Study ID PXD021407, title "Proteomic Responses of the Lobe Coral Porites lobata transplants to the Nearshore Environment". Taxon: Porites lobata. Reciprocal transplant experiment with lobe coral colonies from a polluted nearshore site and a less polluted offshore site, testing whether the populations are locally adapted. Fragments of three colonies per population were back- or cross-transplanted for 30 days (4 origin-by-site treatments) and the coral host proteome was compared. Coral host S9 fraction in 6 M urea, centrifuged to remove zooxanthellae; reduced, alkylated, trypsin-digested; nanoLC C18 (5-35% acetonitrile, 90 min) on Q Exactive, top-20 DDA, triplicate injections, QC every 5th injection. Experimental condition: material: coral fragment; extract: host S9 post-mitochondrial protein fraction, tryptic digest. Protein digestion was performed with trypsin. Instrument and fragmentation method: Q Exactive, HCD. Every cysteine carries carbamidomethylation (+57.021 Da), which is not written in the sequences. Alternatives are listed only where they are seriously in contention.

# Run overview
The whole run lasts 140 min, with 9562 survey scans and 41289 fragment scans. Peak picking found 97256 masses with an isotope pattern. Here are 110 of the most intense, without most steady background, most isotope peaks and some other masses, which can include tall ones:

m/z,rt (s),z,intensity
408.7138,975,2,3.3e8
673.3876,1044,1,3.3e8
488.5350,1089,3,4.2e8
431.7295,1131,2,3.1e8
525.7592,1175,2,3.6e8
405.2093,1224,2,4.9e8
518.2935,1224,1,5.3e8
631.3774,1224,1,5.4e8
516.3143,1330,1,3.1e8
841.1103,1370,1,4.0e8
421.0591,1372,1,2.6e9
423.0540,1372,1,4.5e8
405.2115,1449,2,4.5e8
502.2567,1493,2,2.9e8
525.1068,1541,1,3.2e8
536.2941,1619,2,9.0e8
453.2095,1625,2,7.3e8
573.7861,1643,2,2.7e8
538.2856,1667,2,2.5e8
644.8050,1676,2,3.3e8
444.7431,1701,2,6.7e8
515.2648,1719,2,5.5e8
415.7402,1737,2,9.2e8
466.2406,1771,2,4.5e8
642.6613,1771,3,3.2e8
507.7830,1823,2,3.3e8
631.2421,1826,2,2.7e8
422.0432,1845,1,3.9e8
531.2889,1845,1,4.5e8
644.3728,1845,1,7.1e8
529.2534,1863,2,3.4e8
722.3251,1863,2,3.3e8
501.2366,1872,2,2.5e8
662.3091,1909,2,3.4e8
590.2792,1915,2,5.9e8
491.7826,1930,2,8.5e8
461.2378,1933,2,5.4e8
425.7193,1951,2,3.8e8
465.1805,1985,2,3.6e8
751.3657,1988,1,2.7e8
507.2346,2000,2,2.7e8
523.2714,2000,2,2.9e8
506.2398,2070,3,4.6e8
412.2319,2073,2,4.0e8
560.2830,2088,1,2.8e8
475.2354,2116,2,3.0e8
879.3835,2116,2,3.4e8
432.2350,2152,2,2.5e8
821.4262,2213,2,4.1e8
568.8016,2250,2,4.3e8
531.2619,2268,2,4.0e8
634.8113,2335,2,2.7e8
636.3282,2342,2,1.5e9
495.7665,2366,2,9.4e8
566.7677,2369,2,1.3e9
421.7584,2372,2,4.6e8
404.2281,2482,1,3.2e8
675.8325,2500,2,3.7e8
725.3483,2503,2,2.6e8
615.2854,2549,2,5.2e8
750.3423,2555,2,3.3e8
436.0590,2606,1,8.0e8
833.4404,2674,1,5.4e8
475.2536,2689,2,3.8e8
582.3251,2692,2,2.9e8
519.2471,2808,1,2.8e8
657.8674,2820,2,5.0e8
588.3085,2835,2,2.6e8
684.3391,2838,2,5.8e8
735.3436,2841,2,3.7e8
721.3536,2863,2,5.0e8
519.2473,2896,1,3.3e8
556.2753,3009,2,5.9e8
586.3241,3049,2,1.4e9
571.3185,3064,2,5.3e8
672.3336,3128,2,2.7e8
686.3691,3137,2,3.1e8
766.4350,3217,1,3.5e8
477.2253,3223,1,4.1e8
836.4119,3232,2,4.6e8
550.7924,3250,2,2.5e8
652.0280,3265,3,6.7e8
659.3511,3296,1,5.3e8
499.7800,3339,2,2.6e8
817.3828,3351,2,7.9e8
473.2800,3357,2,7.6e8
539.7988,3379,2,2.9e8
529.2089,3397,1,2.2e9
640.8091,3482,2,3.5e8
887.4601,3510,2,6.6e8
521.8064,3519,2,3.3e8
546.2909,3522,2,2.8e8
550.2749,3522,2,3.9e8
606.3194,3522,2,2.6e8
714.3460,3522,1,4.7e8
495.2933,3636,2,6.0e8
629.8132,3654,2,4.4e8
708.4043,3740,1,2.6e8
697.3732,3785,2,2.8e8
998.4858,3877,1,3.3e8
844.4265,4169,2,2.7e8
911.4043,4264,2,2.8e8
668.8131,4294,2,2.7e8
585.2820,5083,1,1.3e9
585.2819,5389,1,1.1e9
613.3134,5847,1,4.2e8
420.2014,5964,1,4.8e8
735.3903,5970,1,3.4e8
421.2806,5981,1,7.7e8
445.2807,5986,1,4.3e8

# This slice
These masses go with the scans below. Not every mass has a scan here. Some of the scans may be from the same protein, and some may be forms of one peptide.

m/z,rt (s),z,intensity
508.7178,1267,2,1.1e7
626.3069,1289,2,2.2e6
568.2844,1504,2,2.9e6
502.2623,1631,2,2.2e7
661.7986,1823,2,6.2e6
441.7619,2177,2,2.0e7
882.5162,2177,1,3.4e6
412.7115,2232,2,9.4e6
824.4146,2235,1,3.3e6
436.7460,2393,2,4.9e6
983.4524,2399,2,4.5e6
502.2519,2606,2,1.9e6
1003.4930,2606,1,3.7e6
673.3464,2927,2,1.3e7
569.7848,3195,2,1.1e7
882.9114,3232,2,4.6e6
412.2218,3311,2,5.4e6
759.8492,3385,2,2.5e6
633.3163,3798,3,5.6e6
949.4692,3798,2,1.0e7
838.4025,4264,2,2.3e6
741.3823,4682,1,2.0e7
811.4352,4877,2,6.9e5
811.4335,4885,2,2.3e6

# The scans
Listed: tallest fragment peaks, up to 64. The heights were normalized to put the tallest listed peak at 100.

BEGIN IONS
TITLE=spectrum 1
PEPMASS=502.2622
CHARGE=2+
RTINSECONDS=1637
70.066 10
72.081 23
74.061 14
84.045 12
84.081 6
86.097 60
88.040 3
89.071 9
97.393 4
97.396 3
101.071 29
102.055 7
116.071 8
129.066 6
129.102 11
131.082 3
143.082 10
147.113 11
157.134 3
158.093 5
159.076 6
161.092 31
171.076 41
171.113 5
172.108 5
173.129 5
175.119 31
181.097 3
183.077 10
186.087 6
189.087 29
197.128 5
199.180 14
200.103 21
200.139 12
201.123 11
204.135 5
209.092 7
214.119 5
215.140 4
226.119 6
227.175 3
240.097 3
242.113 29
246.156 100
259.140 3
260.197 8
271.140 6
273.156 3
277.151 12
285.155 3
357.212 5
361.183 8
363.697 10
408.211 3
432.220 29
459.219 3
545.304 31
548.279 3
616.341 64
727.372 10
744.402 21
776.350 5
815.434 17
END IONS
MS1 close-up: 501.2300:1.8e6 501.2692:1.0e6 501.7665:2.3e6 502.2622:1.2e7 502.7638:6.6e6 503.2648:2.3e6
Peak identities:
- y1, 175.12
- y2, 246.16
- y3, 361.18
- y4, 432.22
- y5, 545.30
- y5++, 273.16
- y6, 616.34
- y7, 744.40
- y8, 815.43
- b2, 189.09
- b5, 459.22
- y1-NH3, 158.09
- y7-NH3, 727.37
- y7-H2O++, 363.70
- b2-H2O, 171.08
- b3-H2O, 242.11
- a1, 74.06
- a2, 161.09
- internal SA-CO, 131.08
- internal SA, 159.08
- internal AQ-CO, 172.11
- internal AQ, 200.10
- internal AQA, 271.14
- immonium Q-NH3, 84.05
- immonium L/I, 86.10
- immonium D, 88.04
- immonium Q, 101.07
Proposed peptide: TSAQAIADAR
Certainty: almost certain, 99%

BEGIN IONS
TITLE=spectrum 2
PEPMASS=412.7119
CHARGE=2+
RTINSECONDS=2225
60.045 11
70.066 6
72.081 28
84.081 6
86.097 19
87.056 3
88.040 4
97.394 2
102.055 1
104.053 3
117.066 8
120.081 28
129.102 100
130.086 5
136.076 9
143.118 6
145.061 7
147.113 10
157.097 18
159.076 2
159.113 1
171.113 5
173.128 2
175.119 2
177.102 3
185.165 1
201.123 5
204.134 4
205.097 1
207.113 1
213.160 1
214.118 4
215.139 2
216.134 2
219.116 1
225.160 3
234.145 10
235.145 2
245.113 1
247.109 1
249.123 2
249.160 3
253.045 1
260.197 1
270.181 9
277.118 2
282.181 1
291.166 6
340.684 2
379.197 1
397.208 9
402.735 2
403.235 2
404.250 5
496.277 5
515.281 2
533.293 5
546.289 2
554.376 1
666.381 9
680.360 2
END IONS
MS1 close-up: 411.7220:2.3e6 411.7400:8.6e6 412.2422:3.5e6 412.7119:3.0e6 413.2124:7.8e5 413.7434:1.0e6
Peak identities:
- y1, 147.11
- y2, 204.13
- y3, 291.17
- y4, 404.25
- y5, 533.29
- y6, 680.36
- y6++, 340.68
- b2, 145.06
- y1-H2O, 129.10
- y1-NH3, 130.09
- y5-H2O, 515.28
- a1, 60.05
- a2, 117.07
- immonium K-NH3, 84.08
- immonium L/I, 86.10
- immonium E, 102.06
- immonium F, 120.08
Proposed peptide: SGFELSGK
Certainty: almost certain, 99%
Apparently also in the isolation window: GVGLVYSK/2 at m/z 411.74, with b2 157.10, b3 214.12, y2 234.15, y3 397.21, y4 496.28, y6 666.38

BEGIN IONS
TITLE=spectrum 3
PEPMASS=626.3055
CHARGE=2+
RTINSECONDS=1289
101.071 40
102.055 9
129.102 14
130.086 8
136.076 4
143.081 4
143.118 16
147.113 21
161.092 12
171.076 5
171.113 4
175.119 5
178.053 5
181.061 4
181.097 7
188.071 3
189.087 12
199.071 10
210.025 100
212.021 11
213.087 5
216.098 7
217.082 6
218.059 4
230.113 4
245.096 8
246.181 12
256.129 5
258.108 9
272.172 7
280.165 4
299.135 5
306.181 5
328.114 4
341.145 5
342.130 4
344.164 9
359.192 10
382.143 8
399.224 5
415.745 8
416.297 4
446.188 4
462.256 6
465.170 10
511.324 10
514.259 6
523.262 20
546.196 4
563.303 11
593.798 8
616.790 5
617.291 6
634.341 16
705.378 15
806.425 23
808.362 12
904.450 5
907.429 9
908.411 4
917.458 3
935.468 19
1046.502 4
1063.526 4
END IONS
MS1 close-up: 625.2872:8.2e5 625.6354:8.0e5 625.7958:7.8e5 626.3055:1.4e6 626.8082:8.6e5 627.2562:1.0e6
Peak identities:
- y1, 147.11
- y2, 246.18
- y4, 462.26
- y5, 563.30
- y6, 634.34
- y7, 705.38
- y8, 806.43
- y9, 935.47
- y10, 1063.53
- b2, 189.09
- b4, 446.19
- y1-H2O, 129.10
- y1-NH3, 130.09
- y9-H2O, 917.46
- y10-NH3, 1046.50
- y10-H2O++, 523.26
- b2-H2O, 171.08
- b3-H2O, 299.14
- a2, 161.09
- immonium Q, 101.07
- immonium E, 102.06
Proposed peptide: TSQETAATSEVK
Certainty: almost certain, 99%

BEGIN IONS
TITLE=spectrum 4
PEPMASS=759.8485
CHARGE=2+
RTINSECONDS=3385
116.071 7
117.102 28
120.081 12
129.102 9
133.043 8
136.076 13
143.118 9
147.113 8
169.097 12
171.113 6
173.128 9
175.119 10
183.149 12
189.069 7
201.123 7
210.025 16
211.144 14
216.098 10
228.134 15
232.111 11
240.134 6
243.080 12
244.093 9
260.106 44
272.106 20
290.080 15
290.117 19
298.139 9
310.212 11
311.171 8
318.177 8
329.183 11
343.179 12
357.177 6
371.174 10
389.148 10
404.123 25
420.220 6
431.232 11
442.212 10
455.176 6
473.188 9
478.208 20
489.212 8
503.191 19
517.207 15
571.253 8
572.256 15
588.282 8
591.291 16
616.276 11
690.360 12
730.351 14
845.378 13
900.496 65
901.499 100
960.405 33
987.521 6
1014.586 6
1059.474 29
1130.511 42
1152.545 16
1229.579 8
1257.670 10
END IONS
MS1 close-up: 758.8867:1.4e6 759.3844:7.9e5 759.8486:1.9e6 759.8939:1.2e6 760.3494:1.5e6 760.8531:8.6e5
Peak identities:
- y1, 175.12
- y4, 420.22
- y6, 730.35
- y7, 845.38
- y8, 960.41
- y9, 1059.47
- y10, 1130.51
- y11, 1229.58
- b2, 189.07
- b3, 290.12
- b3-H2O, 272.11
- b4-H2O, 371.17
- b5-H2O, 442.21
- internal GTVA, 329.18
- immonium F, 120.08
- immonium Y, 136.08
Proposed peptide: MGTVAVDDFYSGTR
Certainty: almost certain, 99%

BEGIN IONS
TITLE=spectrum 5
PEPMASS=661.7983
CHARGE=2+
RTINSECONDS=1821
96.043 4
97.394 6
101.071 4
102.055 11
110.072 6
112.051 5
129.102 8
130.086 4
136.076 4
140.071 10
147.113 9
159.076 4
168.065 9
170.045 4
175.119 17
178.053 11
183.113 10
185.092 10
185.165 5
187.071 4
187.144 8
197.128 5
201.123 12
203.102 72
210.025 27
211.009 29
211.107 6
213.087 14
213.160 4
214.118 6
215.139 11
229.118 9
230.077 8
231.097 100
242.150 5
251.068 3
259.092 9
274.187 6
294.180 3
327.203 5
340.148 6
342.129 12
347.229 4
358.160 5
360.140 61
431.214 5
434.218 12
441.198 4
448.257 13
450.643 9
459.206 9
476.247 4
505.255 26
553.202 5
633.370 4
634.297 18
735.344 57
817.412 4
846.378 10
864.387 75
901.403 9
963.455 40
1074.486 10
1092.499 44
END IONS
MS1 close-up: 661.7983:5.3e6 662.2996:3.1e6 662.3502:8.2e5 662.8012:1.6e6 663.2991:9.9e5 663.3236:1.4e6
Peak identities:
- y1, 175.12
- y2, 274.19
- y3, 434.22
- y4, 505.26
- y5, 634.30
- y6, 735.34
- y7, 864.39
- y8, 963.46
- y9, 1092.50
- b2, 231.10
- b3, 360.14
- b4, 459.21
- y7-H2O, 846.38
- y9-H2O, 1074.49
- b2-H2O, 213.09
- b3-H2O, 342.13
- b4-H2O, 441.20
- a2, 203.10
- a4, 431.21
- internal EV-CO, 201.12
- internal EV-H2O, 211.11
- internal EV, 229.12
- internal EE, 259.09
- internal EEV-H2O, 340.15
- internal EEV, 358.16
- immonium E, 102.06
Proposed peptide: TEEVETEACVR
Certainty: almost certain, 99%

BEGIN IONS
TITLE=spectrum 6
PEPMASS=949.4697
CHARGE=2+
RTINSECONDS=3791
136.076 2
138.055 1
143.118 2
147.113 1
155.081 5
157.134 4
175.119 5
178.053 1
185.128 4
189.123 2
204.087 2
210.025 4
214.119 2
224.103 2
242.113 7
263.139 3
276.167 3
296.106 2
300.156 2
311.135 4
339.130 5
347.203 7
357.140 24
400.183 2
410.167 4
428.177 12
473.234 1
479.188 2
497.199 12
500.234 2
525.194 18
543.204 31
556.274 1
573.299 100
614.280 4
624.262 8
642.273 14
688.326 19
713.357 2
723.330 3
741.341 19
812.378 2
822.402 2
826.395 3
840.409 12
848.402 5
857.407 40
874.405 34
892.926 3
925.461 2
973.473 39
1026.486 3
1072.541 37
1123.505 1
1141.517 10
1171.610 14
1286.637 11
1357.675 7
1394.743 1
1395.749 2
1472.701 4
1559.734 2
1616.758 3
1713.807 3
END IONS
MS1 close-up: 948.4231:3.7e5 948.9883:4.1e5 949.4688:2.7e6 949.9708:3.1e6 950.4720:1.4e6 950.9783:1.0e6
Peak identities:
- y1, 175.12
- y2, 276.17
- y3, 347.20
- y5, 573.30
- y6, 688.33
- y7, 874.41
- y8, 973.47
- y9, 1072.54
- y10, 1171.61
- y11, 1286.64
- y12, 1357.68
- y13, 1472.70
- y14, 1559.73
- y15, 1616.76
- y16, 1713.81
- y16++, 857.41
- y17++, 892.93
- b2, 185.13
- b9, 826.40
- b10, 925.46
- y5-NH3, 556.27
- y16-H2O++, 848.40
- a2, 157.13
- internal PG, 155.08
- internal PGS-H2O, 224.10
- internal PGS, 242.11
- internal PGSD, 357.14
- internal PGSDA, 428.18
- internal PGSDAD, 543.20
Proposed peptide: IAPGSDADVVVWDPEATR
Certainty: almost certain, 99%

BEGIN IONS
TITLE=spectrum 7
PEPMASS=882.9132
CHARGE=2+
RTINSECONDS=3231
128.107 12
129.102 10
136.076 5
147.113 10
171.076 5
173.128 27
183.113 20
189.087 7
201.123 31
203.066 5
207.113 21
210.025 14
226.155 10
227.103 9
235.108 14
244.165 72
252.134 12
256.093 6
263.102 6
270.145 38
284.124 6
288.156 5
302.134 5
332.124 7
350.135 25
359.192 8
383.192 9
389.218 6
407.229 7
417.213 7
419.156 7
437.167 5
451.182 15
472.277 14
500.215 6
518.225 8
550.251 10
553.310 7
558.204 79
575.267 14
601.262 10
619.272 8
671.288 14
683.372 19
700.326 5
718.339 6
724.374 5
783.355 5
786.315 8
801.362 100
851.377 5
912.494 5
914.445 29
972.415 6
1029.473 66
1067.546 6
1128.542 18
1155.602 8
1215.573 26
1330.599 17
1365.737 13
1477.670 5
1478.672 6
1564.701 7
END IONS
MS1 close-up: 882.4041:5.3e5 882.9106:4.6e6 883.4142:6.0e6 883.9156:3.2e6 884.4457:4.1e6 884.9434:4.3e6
Peak identities:
- y1, 147.11
- y2, 244.17
- y3, 359.19
- y5, 575.27
- y7, 801.36
- y8, 914.45
- y9, 1029.47
- y10, 1128.54
- y11, 1215.57
- y12, 1330.60
- y13, 1477.67
- y14, 1564.70
- b2, 201.12
- b3, 288.16
- b5, 550.25
- b8, 851.38
- y1-H2O, 129.10
- y2-H2O, 226.16
- y7-H2O, 783.36
- b2-H2O, 183.11
- b3-H2O, 270.15
- b4-H2O, 417.21
- b6-H2O, 619.27
- b7-H2O, 718.34
- a2, 173.13
- internal TS-H2O, 171.08
- internal TS, 189.09
- internal DS, 203.07
- internal SF-CO, 207.11
- internal PE, 227.10
- internal SF, 235.11
- internal FD, 263.10
- internal DSV-H2O, 284.12
- internal DSV, 302.13
- internal SFD-H2O, 332.12
- internal SFD, 350.14
- internal SFDS, 437.17
- internal TSFD, 451.18
- internal PESED, 558.20
- y13 13C, 1478.67
Proposed peptide: VTSFDSVDLPESEDPK
Certainty: almost certain, 99%

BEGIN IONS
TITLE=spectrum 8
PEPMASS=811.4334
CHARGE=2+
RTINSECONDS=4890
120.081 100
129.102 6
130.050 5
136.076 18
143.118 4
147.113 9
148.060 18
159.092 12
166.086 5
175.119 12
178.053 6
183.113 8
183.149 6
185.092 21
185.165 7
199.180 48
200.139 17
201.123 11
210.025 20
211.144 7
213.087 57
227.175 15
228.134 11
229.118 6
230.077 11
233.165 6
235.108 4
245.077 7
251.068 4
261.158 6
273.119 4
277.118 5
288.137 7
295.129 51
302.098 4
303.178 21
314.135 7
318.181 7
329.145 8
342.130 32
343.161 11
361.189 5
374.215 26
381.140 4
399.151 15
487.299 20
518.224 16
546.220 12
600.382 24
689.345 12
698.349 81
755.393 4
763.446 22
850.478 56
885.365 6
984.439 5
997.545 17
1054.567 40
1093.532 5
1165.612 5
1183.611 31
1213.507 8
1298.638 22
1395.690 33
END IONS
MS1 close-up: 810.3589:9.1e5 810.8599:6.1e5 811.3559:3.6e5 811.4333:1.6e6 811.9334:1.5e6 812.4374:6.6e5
Peak identities:
- y1, 175.12
- y3, 303.18
- y4, 374.22
- y5, 487.30
- y6, 600.38
- y7, 763.45
- y8, 850.48
- y9, 997.55
- y10, 1054.57
- y11, 1183.61
- y12, 1298.64
- y13, 1395.69
- y13++, 698.35
- b2, 227.18
- y13-H2O++, 689.35
- a2, 199.18
- internal LP-CO, 183.15
- internal PD-CO, 185.09
- internal LP, 211.14
- internal PD, 213.09
- internal FS, 235.11
- internal DE, 245.08
- internal DEG, 302.10
- internal PDE, 342.13
- internal PDEG, 399.15
- internal PDEGF, 546.22
- immonium F, 120.08
- immonium Y, 136.08
Proposed peptide: LLPDEGFSYLLAGAR
Certainty: almost certain, 99%

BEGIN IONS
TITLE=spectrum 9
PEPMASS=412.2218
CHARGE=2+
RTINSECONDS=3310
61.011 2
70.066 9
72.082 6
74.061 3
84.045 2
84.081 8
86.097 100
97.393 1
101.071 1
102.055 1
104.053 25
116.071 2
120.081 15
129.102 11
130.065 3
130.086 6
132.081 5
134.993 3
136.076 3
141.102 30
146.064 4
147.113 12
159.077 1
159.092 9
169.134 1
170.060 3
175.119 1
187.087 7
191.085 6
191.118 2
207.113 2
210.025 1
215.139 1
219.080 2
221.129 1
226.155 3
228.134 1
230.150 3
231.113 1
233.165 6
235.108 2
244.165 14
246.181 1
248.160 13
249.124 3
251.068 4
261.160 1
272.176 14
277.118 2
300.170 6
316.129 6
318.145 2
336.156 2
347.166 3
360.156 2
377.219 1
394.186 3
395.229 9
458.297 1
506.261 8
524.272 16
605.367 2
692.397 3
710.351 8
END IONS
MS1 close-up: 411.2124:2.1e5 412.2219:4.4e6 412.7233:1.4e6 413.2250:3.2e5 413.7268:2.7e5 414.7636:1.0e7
Peak identities:
- y1, 147.11
- y2, 244.17
- y4, 458.30
- y5, 605.37
- y6, 692.40
- b2, 219.08
- y1-H2O, 129.10
- y1-NH3, 130.09
- y2-H2O, 226.16
- a2, 191.09
- internal SF-CO, 207.11
- internal TL, 215.14
- internal FT-CO, 221.13
- internal FT-H2O, 231.11
- internal SF, 235.11
- internal FT, 249.12
- internal SFT-H2O, 318.15
- internal SFT, 336.16
- immonium P, 70.07
- immonium T, 74.06
- immonium K-NH3, 84.08
- immonium L/I, 86.10
- immonium M, 104.05
- immonium F, 120.08
Proposed peptide: MSFTLPK
Certainty: almost certain, 98%

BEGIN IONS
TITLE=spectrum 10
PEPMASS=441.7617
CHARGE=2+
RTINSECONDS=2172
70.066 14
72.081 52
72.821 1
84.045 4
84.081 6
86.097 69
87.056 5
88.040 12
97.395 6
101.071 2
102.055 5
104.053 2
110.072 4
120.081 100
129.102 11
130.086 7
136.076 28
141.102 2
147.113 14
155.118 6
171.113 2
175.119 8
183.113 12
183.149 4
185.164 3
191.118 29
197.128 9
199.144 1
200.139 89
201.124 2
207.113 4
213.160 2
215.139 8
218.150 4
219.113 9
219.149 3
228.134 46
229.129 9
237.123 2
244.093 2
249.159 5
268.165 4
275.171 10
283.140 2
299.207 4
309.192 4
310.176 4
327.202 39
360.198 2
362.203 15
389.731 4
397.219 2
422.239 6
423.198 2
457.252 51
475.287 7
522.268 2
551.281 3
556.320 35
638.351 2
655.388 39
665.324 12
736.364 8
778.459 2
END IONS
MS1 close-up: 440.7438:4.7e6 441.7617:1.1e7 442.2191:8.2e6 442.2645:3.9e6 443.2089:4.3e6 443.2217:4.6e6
Peak identities:
- y1, 175.12
- y4, 360.20
- y5, 457.25
- y5++, 229.13
- y6, 556.32
- y7, 655.39
- b2, 228.13
- b3, 327.20
- b3-H2O, 309.19
- b3-NH3, 310.18
- a1, 87.06
- a2, 200.14
- a3, 299.21
- internal LV-CO, 185.16
- internal VP, 197.13
- internal VV, 199.14
- internal LV, 213.16
- internal PGGA, 283.14
- immonium P, 70.07
- immonium V, 72.08
- immonium L/I, 86.10
Proposed peptide: NLVVPGGAR
Certainty: almost certain, 99%

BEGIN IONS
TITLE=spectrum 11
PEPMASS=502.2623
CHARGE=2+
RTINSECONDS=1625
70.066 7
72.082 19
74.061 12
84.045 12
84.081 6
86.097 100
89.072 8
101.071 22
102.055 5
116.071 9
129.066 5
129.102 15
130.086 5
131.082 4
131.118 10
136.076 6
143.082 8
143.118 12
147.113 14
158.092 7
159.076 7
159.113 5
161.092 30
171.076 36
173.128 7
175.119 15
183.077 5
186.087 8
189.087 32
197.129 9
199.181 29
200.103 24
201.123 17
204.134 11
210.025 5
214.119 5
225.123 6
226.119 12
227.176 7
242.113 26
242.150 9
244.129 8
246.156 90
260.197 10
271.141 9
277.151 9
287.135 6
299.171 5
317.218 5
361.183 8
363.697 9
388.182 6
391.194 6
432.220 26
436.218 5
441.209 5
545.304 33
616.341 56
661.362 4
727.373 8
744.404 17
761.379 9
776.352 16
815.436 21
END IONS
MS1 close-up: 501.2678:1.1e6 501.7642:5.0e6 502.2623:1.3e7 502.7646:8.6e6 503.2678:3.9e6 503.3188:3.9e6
Same precursor as scan 1 and at about the same time. The peaks in common include that scan's y1, y2, y3, y4, y5, y6, y7 and y8.
Peak identities:
- y1, 175.12
- y2, 246.16
- y3, 361.18
- y4, 432.22
- y5, 545.30
- y6, 616.34
- y7, 744.40
- y8, 815.44
- b2, 189.09
- b4, 388.18
- y1-NH3, 158.09
- y7-NH3, 727.37
- y7-H2O++, 363.70
- b2-H2O, 171.08
- b3-H2O, 242.11
- b5-H2O, 441.21
- a1, 74.06
- a2, 161.09
- internal SA-CO, 131.08
- internal SA, 159.08
- internal AQ, 200.10
- internal AQA, 271.14
- internal SAQ, 287.14
- immonium Q-NH3, 84.05
- immonium L/I, 86.10
- immonium Q, 101.07
Proposed peptide: TSAQAIADAR
Certainty: almost certain, 99%

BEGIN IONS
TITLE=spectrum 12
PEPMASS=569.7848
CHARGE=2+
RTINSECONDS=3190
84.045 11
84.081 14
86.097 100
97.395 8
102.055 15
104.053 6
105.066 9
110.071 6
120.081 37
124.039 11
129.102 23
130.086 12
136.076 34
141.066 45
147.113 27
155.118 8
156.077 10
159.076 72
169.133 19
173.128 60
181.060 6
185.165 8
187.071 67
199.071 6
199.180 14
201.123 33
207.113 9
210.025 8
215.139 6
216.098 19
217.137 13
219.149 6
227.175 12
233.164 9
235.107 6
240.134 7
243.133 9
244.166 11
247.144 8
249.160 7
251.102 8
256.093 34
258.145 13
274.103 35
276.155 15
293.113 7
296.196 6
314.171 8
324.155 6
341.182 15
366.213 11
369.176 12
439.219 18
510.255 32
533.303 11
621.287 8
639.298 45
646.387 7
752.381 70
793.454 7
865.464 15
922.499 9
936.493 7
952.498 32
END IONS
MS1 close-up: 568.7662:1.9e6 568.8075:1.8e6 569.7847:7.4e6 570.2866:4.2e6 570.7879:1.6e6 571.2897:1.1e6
Peak identities:
- y1, 147.11
- y2, 276.16
- y3, 439.22
- y4, 510.26
- y5, 639.30
- y6, 752.38
- y7, 865.46
- y8, 952.50
- b2, 187.07
- b3, 274.10
- y1-H2O, 129.10
- y1-NH3, 130.09
- y2-H2O, 258.15
- y5-H2O, 621.29
- b3-H2O, 256.09
- b4-H2O, 369.18
- a2, 159.08
- internal SL-CO, 173.13
- internal LL-CO, 199.18
- internal SL, 201.12
- internal AY-CO, 207.11
- internal LE-CO, 215.14
- internal LL, 227.18
- internal AY, 235.11
- internal LE, 243.13
- internal YE, 293.11
- internal LEA, 314.17
- immonium E-H2O, 84.05
- immonium K-NH3, 84.08
- immonium L/I, 86.10
- immonium E, 102.06
- immonium Y, 136.08
Proposed peptide: GESLLEAYEK
Certainty: almost certain, 99%

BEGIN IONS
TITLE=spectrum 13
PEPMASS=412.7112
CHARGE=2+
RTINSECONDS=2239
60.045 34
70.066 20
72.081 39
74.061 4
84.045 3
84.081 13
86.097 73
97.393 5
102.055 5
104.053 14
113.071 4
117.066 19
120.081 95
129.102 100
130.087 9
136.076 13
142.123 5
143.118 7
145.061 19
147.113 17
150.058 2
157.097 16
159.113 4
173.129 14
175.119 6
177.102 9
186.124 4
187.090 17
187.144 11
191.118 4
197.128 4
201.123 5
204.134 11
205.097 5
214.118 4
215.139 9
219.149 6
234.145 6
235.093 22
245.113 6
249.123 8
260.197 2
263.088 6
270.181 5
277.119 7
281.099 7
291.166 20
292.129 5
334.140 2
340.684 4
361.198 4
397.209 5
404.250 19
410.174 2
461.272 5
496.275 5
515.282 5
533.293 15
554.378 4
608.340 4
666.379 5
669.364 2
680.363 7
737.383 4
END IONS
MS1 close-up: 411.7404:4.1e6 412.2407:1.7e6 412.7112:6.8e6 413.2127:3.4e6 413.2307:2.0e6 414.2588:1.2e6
Same precursor as scan 2 and at about the same time. Shared peaks include that scan's b2, y1, y2, y3, y4, y5, y6 and y6++.
Peak identities:
- y1, 147.11
- y2, 204.13
- y3, 291.17
- y4, 404.25
- y5, 533.29
- y6, 680.36
- y6++, 340.68
- y7, 737.38
- b2, 145.06
- b3, 292.13
- y1-H2O, 129.10
- y1-NH3, 130.09
- y2-H2O, 186.12
- y5-H2O, 515.28
- a1, 60.05
- a2, 117.07
- internal LS-CO, 173.13
- internal GF-CO, 177.10
- internal LS, 201.12
- internal GF, 205.10
- internal FE-CO, 249.12
- internal FE, 277.12
- internal GFE, 334.14
- immonium E-H2O, 84.05
- immonium K-NH3, 84.08
- immonium L/I, 86.10
- immonium E, 102.06
- immonium F, 120.08
Proposed peptide: SGFELSGK
Certainty: almost certain, 99%
Apparently also in the isolation window: GVGLVYSK/2 at m/z 411.74, with b2 157.10, b3 214.12, y2 234.15, y3 397.21, y4 496.28, y6 666.38

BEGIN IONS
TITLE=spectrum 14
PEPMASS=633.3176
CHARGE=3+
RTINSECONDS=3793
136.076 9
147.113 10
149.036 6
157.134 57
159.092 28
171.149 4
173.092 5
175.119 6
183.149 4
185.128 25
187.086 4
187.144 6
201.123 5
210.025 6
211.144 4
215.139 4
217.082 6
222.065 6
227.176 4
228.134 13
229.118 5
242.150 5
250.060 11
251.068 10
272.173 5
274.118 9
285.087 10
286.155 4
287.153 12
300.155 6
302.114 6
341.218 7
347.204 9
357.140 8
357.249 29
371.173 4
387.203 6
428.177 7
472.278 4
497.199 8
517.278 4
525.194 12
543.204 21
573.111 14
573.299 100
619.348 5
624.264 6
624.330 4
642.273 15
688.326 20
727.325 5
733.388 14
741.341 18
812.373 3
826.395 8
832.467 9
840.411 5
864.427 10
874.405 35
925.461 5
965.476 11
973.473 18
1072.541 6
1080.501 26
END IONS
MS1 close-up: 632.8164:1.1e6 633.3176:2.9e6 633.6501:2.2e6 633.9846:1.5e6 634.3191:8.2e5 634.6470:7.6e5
The same neutral mass as scan 6, in a different charge state and at about the same time. Recurring here: that scan's b10, y1, y3, y5, y6, y7, y8 and y9.
Peak identities:
- y1, 175.12
- y3, 347.20
- y5, 573.30
- y5++, 287.15
- y6, 688.33
- y7, 874.41
- y8, 973.47
- y9, 1072.54
- b2, 185.13
- b8, 727.33
- b9, 826.40
- b10, 925.46
- a2, 157.13
- internal AT, 173.09
- internal WD-CO, 274.12
- internal VW, 286.16
- internal WD, 302.11
- internal PGSD, 357.14
- internal PGSDA, 428.18
- internal PGSDAD, 543.20
- immonium W, 159.09
Proposed peptide: IAPGSDADVVVWDPEATR
Certainty: almost certain, 99%

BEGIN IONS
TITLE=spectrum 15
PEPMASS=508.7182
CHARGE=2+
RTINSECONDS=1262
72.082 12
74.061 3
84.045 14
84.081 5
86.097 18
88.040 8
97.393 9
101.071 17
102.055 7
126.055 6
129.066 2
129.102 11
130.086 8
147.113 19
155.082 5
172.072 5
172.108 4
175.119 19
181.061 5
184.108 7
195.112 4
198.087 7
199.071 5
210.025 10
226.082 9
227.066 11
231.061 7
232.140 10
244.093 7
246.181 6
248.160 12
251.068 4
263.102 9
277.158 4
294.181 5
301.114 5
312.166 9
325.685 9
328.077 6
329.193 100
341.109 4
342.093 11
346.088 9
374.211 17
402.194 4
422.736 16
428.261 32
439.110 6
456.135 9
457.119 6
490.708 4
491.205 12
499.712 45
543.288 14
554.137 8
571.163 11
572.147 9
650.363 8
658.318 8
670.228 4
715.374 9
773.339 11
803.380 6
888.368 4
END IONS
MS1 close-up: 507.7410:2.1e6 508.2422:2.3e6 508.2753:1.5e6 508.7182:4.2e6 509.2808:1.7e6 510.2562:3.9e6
Peak identities:
- y1, 175.12
- y2, 232.14
- y3, 329.19
- y4, 428.26
- y5, 543.29
- y6, 658.32
- y7, 773.34
- y8, 888.37
- b2, 244.09
- y3-NH3, 312.17
- b2-H2O, 226.08
- b2-NH3, 227.07
- b3-H2O, 341.11
- b3-NH3, 342.09
- b4-H2O, 456.14
- b4-NH3, 457.12
- b5-H2O, 571.16
- b5-NH3, 572.15
- b6-H2O, 670.23
- a1, 101.07
- precursor-H2O++, 499.71
- internal PG, 155.08
- internal DD, 231.06
- internal DDD, 346.09
- immonium V, 72.08
- immonium Q-NH3, 84.05
- immonium D, 88.04
Proposed peptide: QDDDDVPGR
Certainty: almost certain, 99%

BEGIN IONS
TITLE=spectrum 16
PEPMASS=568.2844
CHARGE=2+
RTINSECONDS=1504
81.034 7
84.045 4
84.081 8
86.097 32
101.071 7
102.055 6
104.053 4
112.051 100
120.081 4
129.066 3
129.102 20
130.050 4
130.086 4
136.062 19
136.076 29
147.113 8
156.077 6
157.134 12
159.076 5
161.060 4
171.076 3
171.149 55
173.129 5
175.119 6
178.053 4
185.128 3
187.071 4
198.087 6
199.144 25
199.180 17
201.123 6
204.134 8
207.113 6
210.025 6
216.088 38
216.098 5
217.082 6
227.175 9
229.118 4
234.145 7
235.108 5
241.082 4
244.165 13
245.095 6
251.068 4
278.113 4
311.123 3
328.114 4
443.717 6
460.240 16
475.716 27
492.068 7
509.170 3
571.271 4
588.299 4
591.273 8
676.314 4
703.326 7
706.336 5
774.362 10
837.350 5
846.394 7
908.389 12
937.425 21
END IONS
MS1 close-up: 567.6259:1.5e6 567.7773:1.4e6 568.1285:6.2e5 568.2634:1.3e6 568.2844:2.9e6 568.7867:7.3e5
Peak identities:
- y1, 147.11
- y2, 234.15
- y4, 460.24
- y5, 588.30
- y6, 703.33
- y7, 774.36
- y8, 937.43
- b2, 199.14
- y1-H2O, 129.10
- y1-NH3, 130.09
- y5-NH3, 571.27
- a2, 171.15
- immonium E-H2O, 84.05
- immonium K-NH3, 84.08
- immonium Q, 101.07
- immonium E, 102.06
- immonium Y, 136.08
Proposed peptide: VVYADQPESK
Certainty: almost certain, 99%

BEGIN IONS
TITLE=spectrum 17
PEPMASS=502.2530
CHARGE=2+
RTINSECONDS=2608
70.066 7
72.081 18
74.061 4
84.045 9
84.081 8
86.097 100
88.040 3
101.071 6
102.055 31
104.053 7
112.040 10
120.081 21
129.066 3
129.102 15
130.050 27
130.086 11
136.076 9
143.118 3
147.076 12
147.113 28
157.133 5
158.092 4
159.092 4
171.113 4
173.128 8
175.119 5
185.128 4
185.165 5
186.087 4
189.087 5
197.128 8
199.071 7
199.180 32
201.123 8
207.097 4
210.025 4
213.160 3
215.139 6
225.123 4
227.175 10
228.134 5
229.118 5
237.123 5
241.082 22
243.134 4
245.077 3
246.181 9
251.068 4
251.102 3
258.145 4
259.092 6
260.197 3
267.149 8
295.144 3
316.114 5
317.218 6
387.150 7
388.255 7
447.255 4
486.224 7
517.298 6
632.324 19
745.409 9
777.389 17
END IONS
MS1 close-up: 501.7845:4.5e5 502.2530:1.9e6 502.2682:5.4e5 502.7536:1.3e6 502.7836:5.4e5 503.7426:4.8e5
Peak identities:
- y1, 147.11
- y2, 246.18
- y3, 317.22
- y4, 388.26
- y5, 517.30
- y6, 632.32
- y7, 745.41
- b1, 130.05
- b2, 259.09
- y1-H2O, 129.10
- y1-NH3, 130.09
- b2-H2O, 241.08
- a1, 102.06
- internal AV-CO, 143.12
- internal AV, 171.11
- internal LD-CO, 201.12
- internal EL-CO, 215.14
- internal EL-H2O, 225.12
- internal LD, 229.12
- internal EL, 243.13
- internal DE, 245.08
- internal DEA, 316.11
- internal DEAA, 387.15
- immonium V, 72.08
- immonium E-H2O, 84.05
- immonium K-NH3, 84.08
- immonium L/I, 86.10
- immonium D, 88.04
Proposed peptide: [+42.0106]-SELDEAAVK
Certainty: almost certain, 99%

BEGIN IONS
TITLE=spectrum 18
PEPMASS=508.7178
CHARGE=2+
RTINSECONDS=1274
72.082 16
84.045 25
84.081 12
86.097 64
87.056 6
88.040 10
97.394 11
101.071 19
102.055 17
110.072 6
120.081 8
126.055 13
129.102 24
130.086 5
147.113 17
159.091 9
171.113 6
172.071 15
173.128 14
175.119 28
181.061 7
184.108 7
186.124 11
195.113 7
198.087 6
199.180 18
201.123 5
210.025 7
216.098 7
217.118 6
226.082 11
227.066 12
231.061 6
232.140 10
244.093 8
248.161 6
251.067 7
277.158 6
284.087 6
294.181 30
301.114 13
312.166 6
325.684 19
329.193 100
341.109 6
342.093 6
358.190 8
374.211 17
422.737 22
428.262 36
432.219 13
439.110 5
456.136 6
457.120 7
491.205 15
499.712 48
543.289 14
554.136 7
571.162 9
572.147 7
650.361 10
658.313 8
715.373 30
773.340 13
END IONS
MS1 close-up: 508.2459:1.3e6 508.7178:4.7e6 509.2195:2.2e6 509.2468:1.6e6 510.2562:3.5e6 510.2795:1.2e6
Same precursor as scan 15 and at about the same time. The peaks in common include that scan's b2, y1, y2, y3, y4, y5, y6 and y7.
Peak identities:
- y1, 175.12
- y2, 232.14
- y3, 329.19
- y4, 428.26
- y5, 543.29
- y6, 658.31
- y7, 773.34
- b2, 244.09
- y3-NH3, 312.17
- b2-H2O, 226.08
- b2-NH3, 227.07
- b3-H2O, 341.11
- b3-NH3, 342.09
- b4-H2O, 456.14
- b4-NH3, 457.12
- b5-H2O, 571.16
- b5-NH3, 572.15
- a1, 101.07
- a2, 216.10
- precursor-H2O++, 499.71
- internal DD, 231.06
- immonium V, 72.08
- immonium Q-NH3, 84.05
- immonium D, 88.04
Proposed peptide: QDDDDVPGR
Certainty: almost certain, 99%

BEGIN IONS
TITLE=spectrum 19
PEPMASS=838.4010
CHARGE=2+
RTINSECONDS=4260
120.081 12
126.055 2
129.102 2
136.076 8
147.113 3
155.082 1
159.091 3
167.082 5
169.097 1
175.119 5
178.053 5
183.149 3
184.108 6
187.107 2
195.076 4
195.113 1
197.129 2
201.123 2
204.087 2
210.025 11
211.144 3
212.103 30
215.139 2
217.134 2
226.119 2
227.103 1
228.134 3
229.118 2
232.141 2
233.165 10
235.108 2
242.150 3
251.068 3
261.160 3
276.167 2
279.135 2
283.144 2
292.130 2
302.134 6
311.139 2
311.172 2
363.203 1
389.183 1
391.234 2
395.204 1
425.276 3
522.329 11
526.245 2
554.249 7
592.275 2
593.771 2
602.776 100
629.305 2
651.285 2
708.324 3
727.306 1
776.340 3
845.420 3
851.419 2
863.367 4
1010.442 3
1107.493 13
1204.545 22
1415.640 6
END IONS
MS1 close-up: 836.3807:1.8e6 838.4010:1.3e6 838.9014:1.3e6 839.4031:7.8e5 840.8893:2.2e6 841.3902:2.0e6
Peak identities:
- y1, 175.12
- y2, 232.14
- y3, 395.20
- y4, 526.25
- y6, 776.34
- y7, 863.37
- y8, 1010.44
- y9, 1107.49
- y9++, 554.25
- y10, 1204.55
- y10++, 602.78
- y12, 1415.64
- y12++, 708.32
- b2, 261.16
- y10-H2O++, 593.77
- y11-NH3++, 651.29
- a2, 233.17
- internal IP-CO, 183.15
- internal PN-CO, 184.11
- internal PP, 195.11
- internal IP, 211.14
- internal PN, 212.10
- internal FS, 235.11
- immonium F, 120.08
- immonium Y, 136.08
Proposed peptide: FIPNPPFSSYMYGR
Certainty: almost certain, 99%

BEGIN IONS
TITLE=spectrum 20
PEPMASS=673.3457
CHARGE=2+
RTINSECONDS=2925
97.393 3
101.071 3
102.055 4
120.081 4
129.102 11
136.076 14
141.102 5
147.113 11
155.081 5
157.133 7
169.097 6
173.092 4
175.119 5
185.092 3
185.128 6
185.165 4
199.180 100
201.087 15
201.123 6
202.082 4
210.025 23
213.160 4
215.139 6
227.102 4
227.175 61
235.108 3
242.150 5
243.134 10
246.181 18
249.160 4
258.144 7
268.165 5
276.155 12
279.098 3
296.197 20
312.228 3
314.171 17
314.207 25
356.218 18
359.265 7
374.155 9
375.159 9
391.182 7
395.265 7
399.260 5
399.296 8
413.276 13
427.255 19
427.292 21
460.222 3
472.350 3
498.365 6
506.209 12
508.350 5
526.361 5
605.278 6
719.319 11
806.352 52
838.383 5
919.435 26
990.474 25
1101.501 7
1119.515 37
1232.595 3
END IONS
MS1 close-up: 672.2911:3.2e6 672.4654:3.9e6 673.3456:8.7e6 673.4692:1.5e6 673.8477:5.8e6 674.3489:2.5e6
Peak identities:
- y1, 147.11
- y2, 276.16
- y3, 391.18
- y4, 506.21
- y5, 605.28
- y6, 719.32
- y7, 806.35
- y8, 919.44
- y8++, 460.22
- y9, 990.47
- y10, 1119.52
- y11, 1232.60
- b2, 227.18
- b3, 356.22
- b4, 427.26
- y1-H2O, 129.10
- y2-H2O, 258.14
- y3-NH3, 374.16
- y10-H2O, 1101.50
- a2, 199.18
- a4, 399.26
- internal AI-CO, 157.13
- internal EA-CO, 173.09
- internal AI, 185.13
- internal EA, 201.09
- internal IS, 201.12
- internal SN, 202.08
- internal LE-CO, 215.14
- internal LE, 243.13
- internal LEA, 314.17
- immonium E, 102.06
Proposed peptide: LLEAISNVDDEK
Certainty: almost certain, 99%

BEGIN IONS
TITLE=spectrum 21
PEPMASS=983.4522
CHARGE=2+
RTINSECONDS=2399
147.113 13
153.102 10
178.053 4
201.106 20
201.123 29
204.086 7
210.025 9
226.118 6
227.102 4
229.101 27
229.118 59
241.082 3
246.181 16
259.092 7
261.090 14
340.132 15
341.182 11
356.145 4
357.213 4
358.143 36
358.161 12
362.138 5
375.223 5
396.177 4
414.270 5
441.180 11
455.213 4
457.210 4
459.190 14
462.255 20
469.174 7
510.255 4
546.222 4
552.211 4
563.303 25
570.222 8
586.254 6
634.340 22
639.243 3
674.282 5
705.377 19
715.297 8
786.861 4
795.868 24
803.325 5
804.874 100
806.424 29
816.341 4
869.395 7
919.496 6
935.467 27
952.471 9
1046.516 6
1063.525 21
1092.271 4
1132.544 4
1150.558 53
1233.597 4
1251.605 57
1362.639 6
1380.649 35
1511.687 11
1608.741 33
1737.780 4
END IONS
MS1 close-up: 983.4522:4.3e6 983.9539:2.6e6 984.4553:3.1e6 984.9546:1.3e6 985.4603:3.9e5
Compared with scan 3, the neutral mass is about 714.29 Da heavier. Shared peaks include scan 3's y2, y4, y5, y6, y7, y8, y9 and y10.
Peak identities:
- y1, 147.11
- y2, 246.18
- y3, 375.22
- y4, 462.26
- y5, 563.30
- y6, 634.34
- y7, 705.38
- y8, 806.42
- y9, 935.47
- y10, 1063.53
- y11, 1150.56
- y12, 1251.61
- y13, 1380.65
- y14, 1511.69
- y15, 1608.74
- y15++, 804.87
- y16, 1737.78
- y16++, 869.40
- b2, 229.12
- b3, 358.16
- b4, 455.21
- b5, 586.25
- b6, 715.30
- b7, 816.34
- y3-H2O, 357.21
- y11-H2O, 1132.54
- y12-H2O, 1233.60
- y13-H2O, 1362.64
- y15-H2O++, 795.87
- a2, 201.12
- internal PM-CO, 201.11
- internal EP, 227.10
- internal PM, 229.10
- internal EE-H2O, 241.08
- internal EE, 259.09
- internal ME, 261.09
- internal EPM-H2O, 340.13
- internal EEP, 356.15
- internal EPM, 358.14
- internal MET, 362.14
- internal PMET, 459.19
- internal PMETS, 546.22
- internal PMETSQ, 674.28
Proposed peptide: VEEPMETSQETAATSEVK
Certainty: almost certain, 99%

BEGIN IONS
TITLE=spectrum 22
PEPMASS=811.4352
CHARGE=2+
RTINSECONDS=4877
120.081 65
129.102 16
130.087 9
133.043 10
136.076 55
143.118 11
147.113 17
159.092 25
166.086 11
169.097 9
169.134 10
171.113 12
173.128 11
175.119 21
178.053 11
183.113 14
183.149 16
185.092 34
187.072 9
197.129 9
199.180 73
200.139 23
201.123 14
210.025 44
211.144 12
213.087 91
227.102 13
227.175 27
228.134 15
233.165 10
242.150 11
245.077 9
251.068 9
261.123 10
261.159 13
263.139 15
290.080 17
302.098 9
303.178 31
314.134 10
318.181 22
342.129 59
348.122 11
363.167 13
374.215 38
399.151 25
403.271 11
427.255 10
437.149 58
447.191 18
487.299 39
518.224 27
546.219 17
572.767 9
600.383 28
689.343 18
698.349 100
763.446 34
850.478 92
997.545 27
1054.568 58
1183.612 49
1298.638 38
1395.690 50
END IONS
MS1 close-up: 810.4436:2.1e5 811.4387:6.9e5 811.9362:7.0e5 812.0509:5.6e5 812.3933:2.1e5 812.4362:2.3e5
Same precursor as scan 8 and at about the same time. Shared peaks include scan 8's y7, y8, y9, y10, y11, y12, y13 and y13++.
Peak identities:
- y1, 175.12
- y3, 303.18
- y4, 374.22
- y5, 487.30
- y6, 600.38
- y7, 763.45
- y8, 850.48
- y9, 997.55
- y10, 1054.57
- y11, 1183.61
- y12, 1298.64
- y13, 1395.69
- y13++, 698.35
- b2, 227.18
- y13-H2O++, 689.34
- a2, 199.18
- internal LP-CO, 183.15
- internal PD-CO, 185.09
- internal EG, 187.07
- internal LP, 211.14
- internal PD, 213.09
- internal LAG, 242.15
- internal DE, 245.08
- internal DEG, 302.10
- internal PDE, 342.13
- internal PDEG, 399.15
- internal PDEGF, 546.22
- immonium F, 120.08
- immonium Y, 136.08
Proposed peptide: LLPDEGFSYLLAGAR
Certainty: almost certain, 99%

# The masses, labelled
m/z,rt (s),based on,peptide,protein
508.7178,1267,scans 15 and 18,QDDDDVPGR,dihydropyrimidinase (A0ABN8QWR3)
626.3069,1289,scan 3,TSQETAATSEVK,Uncharacterized protein (A0ABN8NN96)
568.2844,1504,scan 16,VVYADQPESK,Uncharacterized protein (A0ABN8NN96)
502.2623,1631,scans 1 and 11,TSAQAIADAR,dihydropyrimidinase (A0ABN8QWR3)
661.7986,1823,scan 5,TEEVETEACVR,dihydropyrimidinase (A0ABN8QWR3)
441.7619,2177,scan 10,NLVVPGGAR,dihydropyrimidinase (A0ABN8QWR3)
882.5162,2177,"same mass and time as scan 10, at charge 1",NLVVPGGAR,dihydropyrimidinase (A0ABN8QWR3)
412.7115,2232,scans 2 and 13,SGFELSGK,dihydropyrimidinase (A0ABN8QWR3)
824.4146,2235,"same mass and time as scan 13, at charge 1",SGFELSGK,dihydropyrimidinase (A0ABN8QWR3)
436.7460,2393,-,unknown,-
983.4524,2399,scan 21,VEEPMETSQETAATSEVK,Uncharacterized protein (A0ABN8NN96)
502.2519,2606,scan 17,[+42.0106]-SELDEAAVK,Uncharacterized protein (A0ABN8NN96)
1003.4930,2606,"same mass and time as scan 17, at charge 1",[+42.0106]-SELDEAAVK,Uncharacterized protein (A0ABN8NN96)
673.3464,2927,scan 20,LLEAISNVDDEK,Uncharacterized protein (A0ABN8NN96)
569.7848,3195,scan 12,GESLLEAYEK,dihydropyrimidinase (A0ABN8QWR3)
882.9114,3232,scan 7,VTSFDSVDLPESEDPK,Uncharacterized protein (A0ABN8NN96)
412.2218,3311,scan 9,MSFTLPK,Uncharacterized protein (A0ABN8NN96)
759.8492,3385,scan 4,MGTVAVDDFYSGTR,dihydropyrimidinase (A0ABN8QWR3)
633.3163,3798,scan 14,IAPGSDADVVVWDPEATR,dihydropyrimidinase (A0ABN8QWR3)
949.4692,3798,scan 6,IAPGSDADVVVWDPEATR,dihydropyrimidinase (A0ABN8QWR3)
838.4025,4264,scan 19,FIPNPPFSSYMYGR,dihydropyrimidinase (A0ABN8QWR3)
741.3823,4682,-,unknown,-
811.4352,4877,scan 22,LLPDEGFSYLLAGAR,Uncharacterized protein (A0ABN8NN96)
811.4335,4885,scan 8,LLPDEGFSYLLAGAR,Uncharacterized protein (A0ABN8NN96)

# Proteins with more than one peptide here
- Scans 1, 2, 4, 5, 6, 10, 11, 12, 13, 14, 15, 18 and 19: 9 peptides of dihydropyrimidinase (PLOB_00011755, A0ABN8QWR3). These scans cover residues 19-27, 52-65, 84-93, 199-209, 230-239, 372-389, 439-452 and 510-526 of its 544 residues.
- Scans 3, 7, 8, 9, 16, 17, 20, 21 and 22: 8 peptides of Uncharacterized protein (PLOB_00022016, A0ABN8NN96). These scans cover residues 2-10, 39-50, 149-166, 228-242, 258-273, 539-545 and 553-562 of its 801 residues.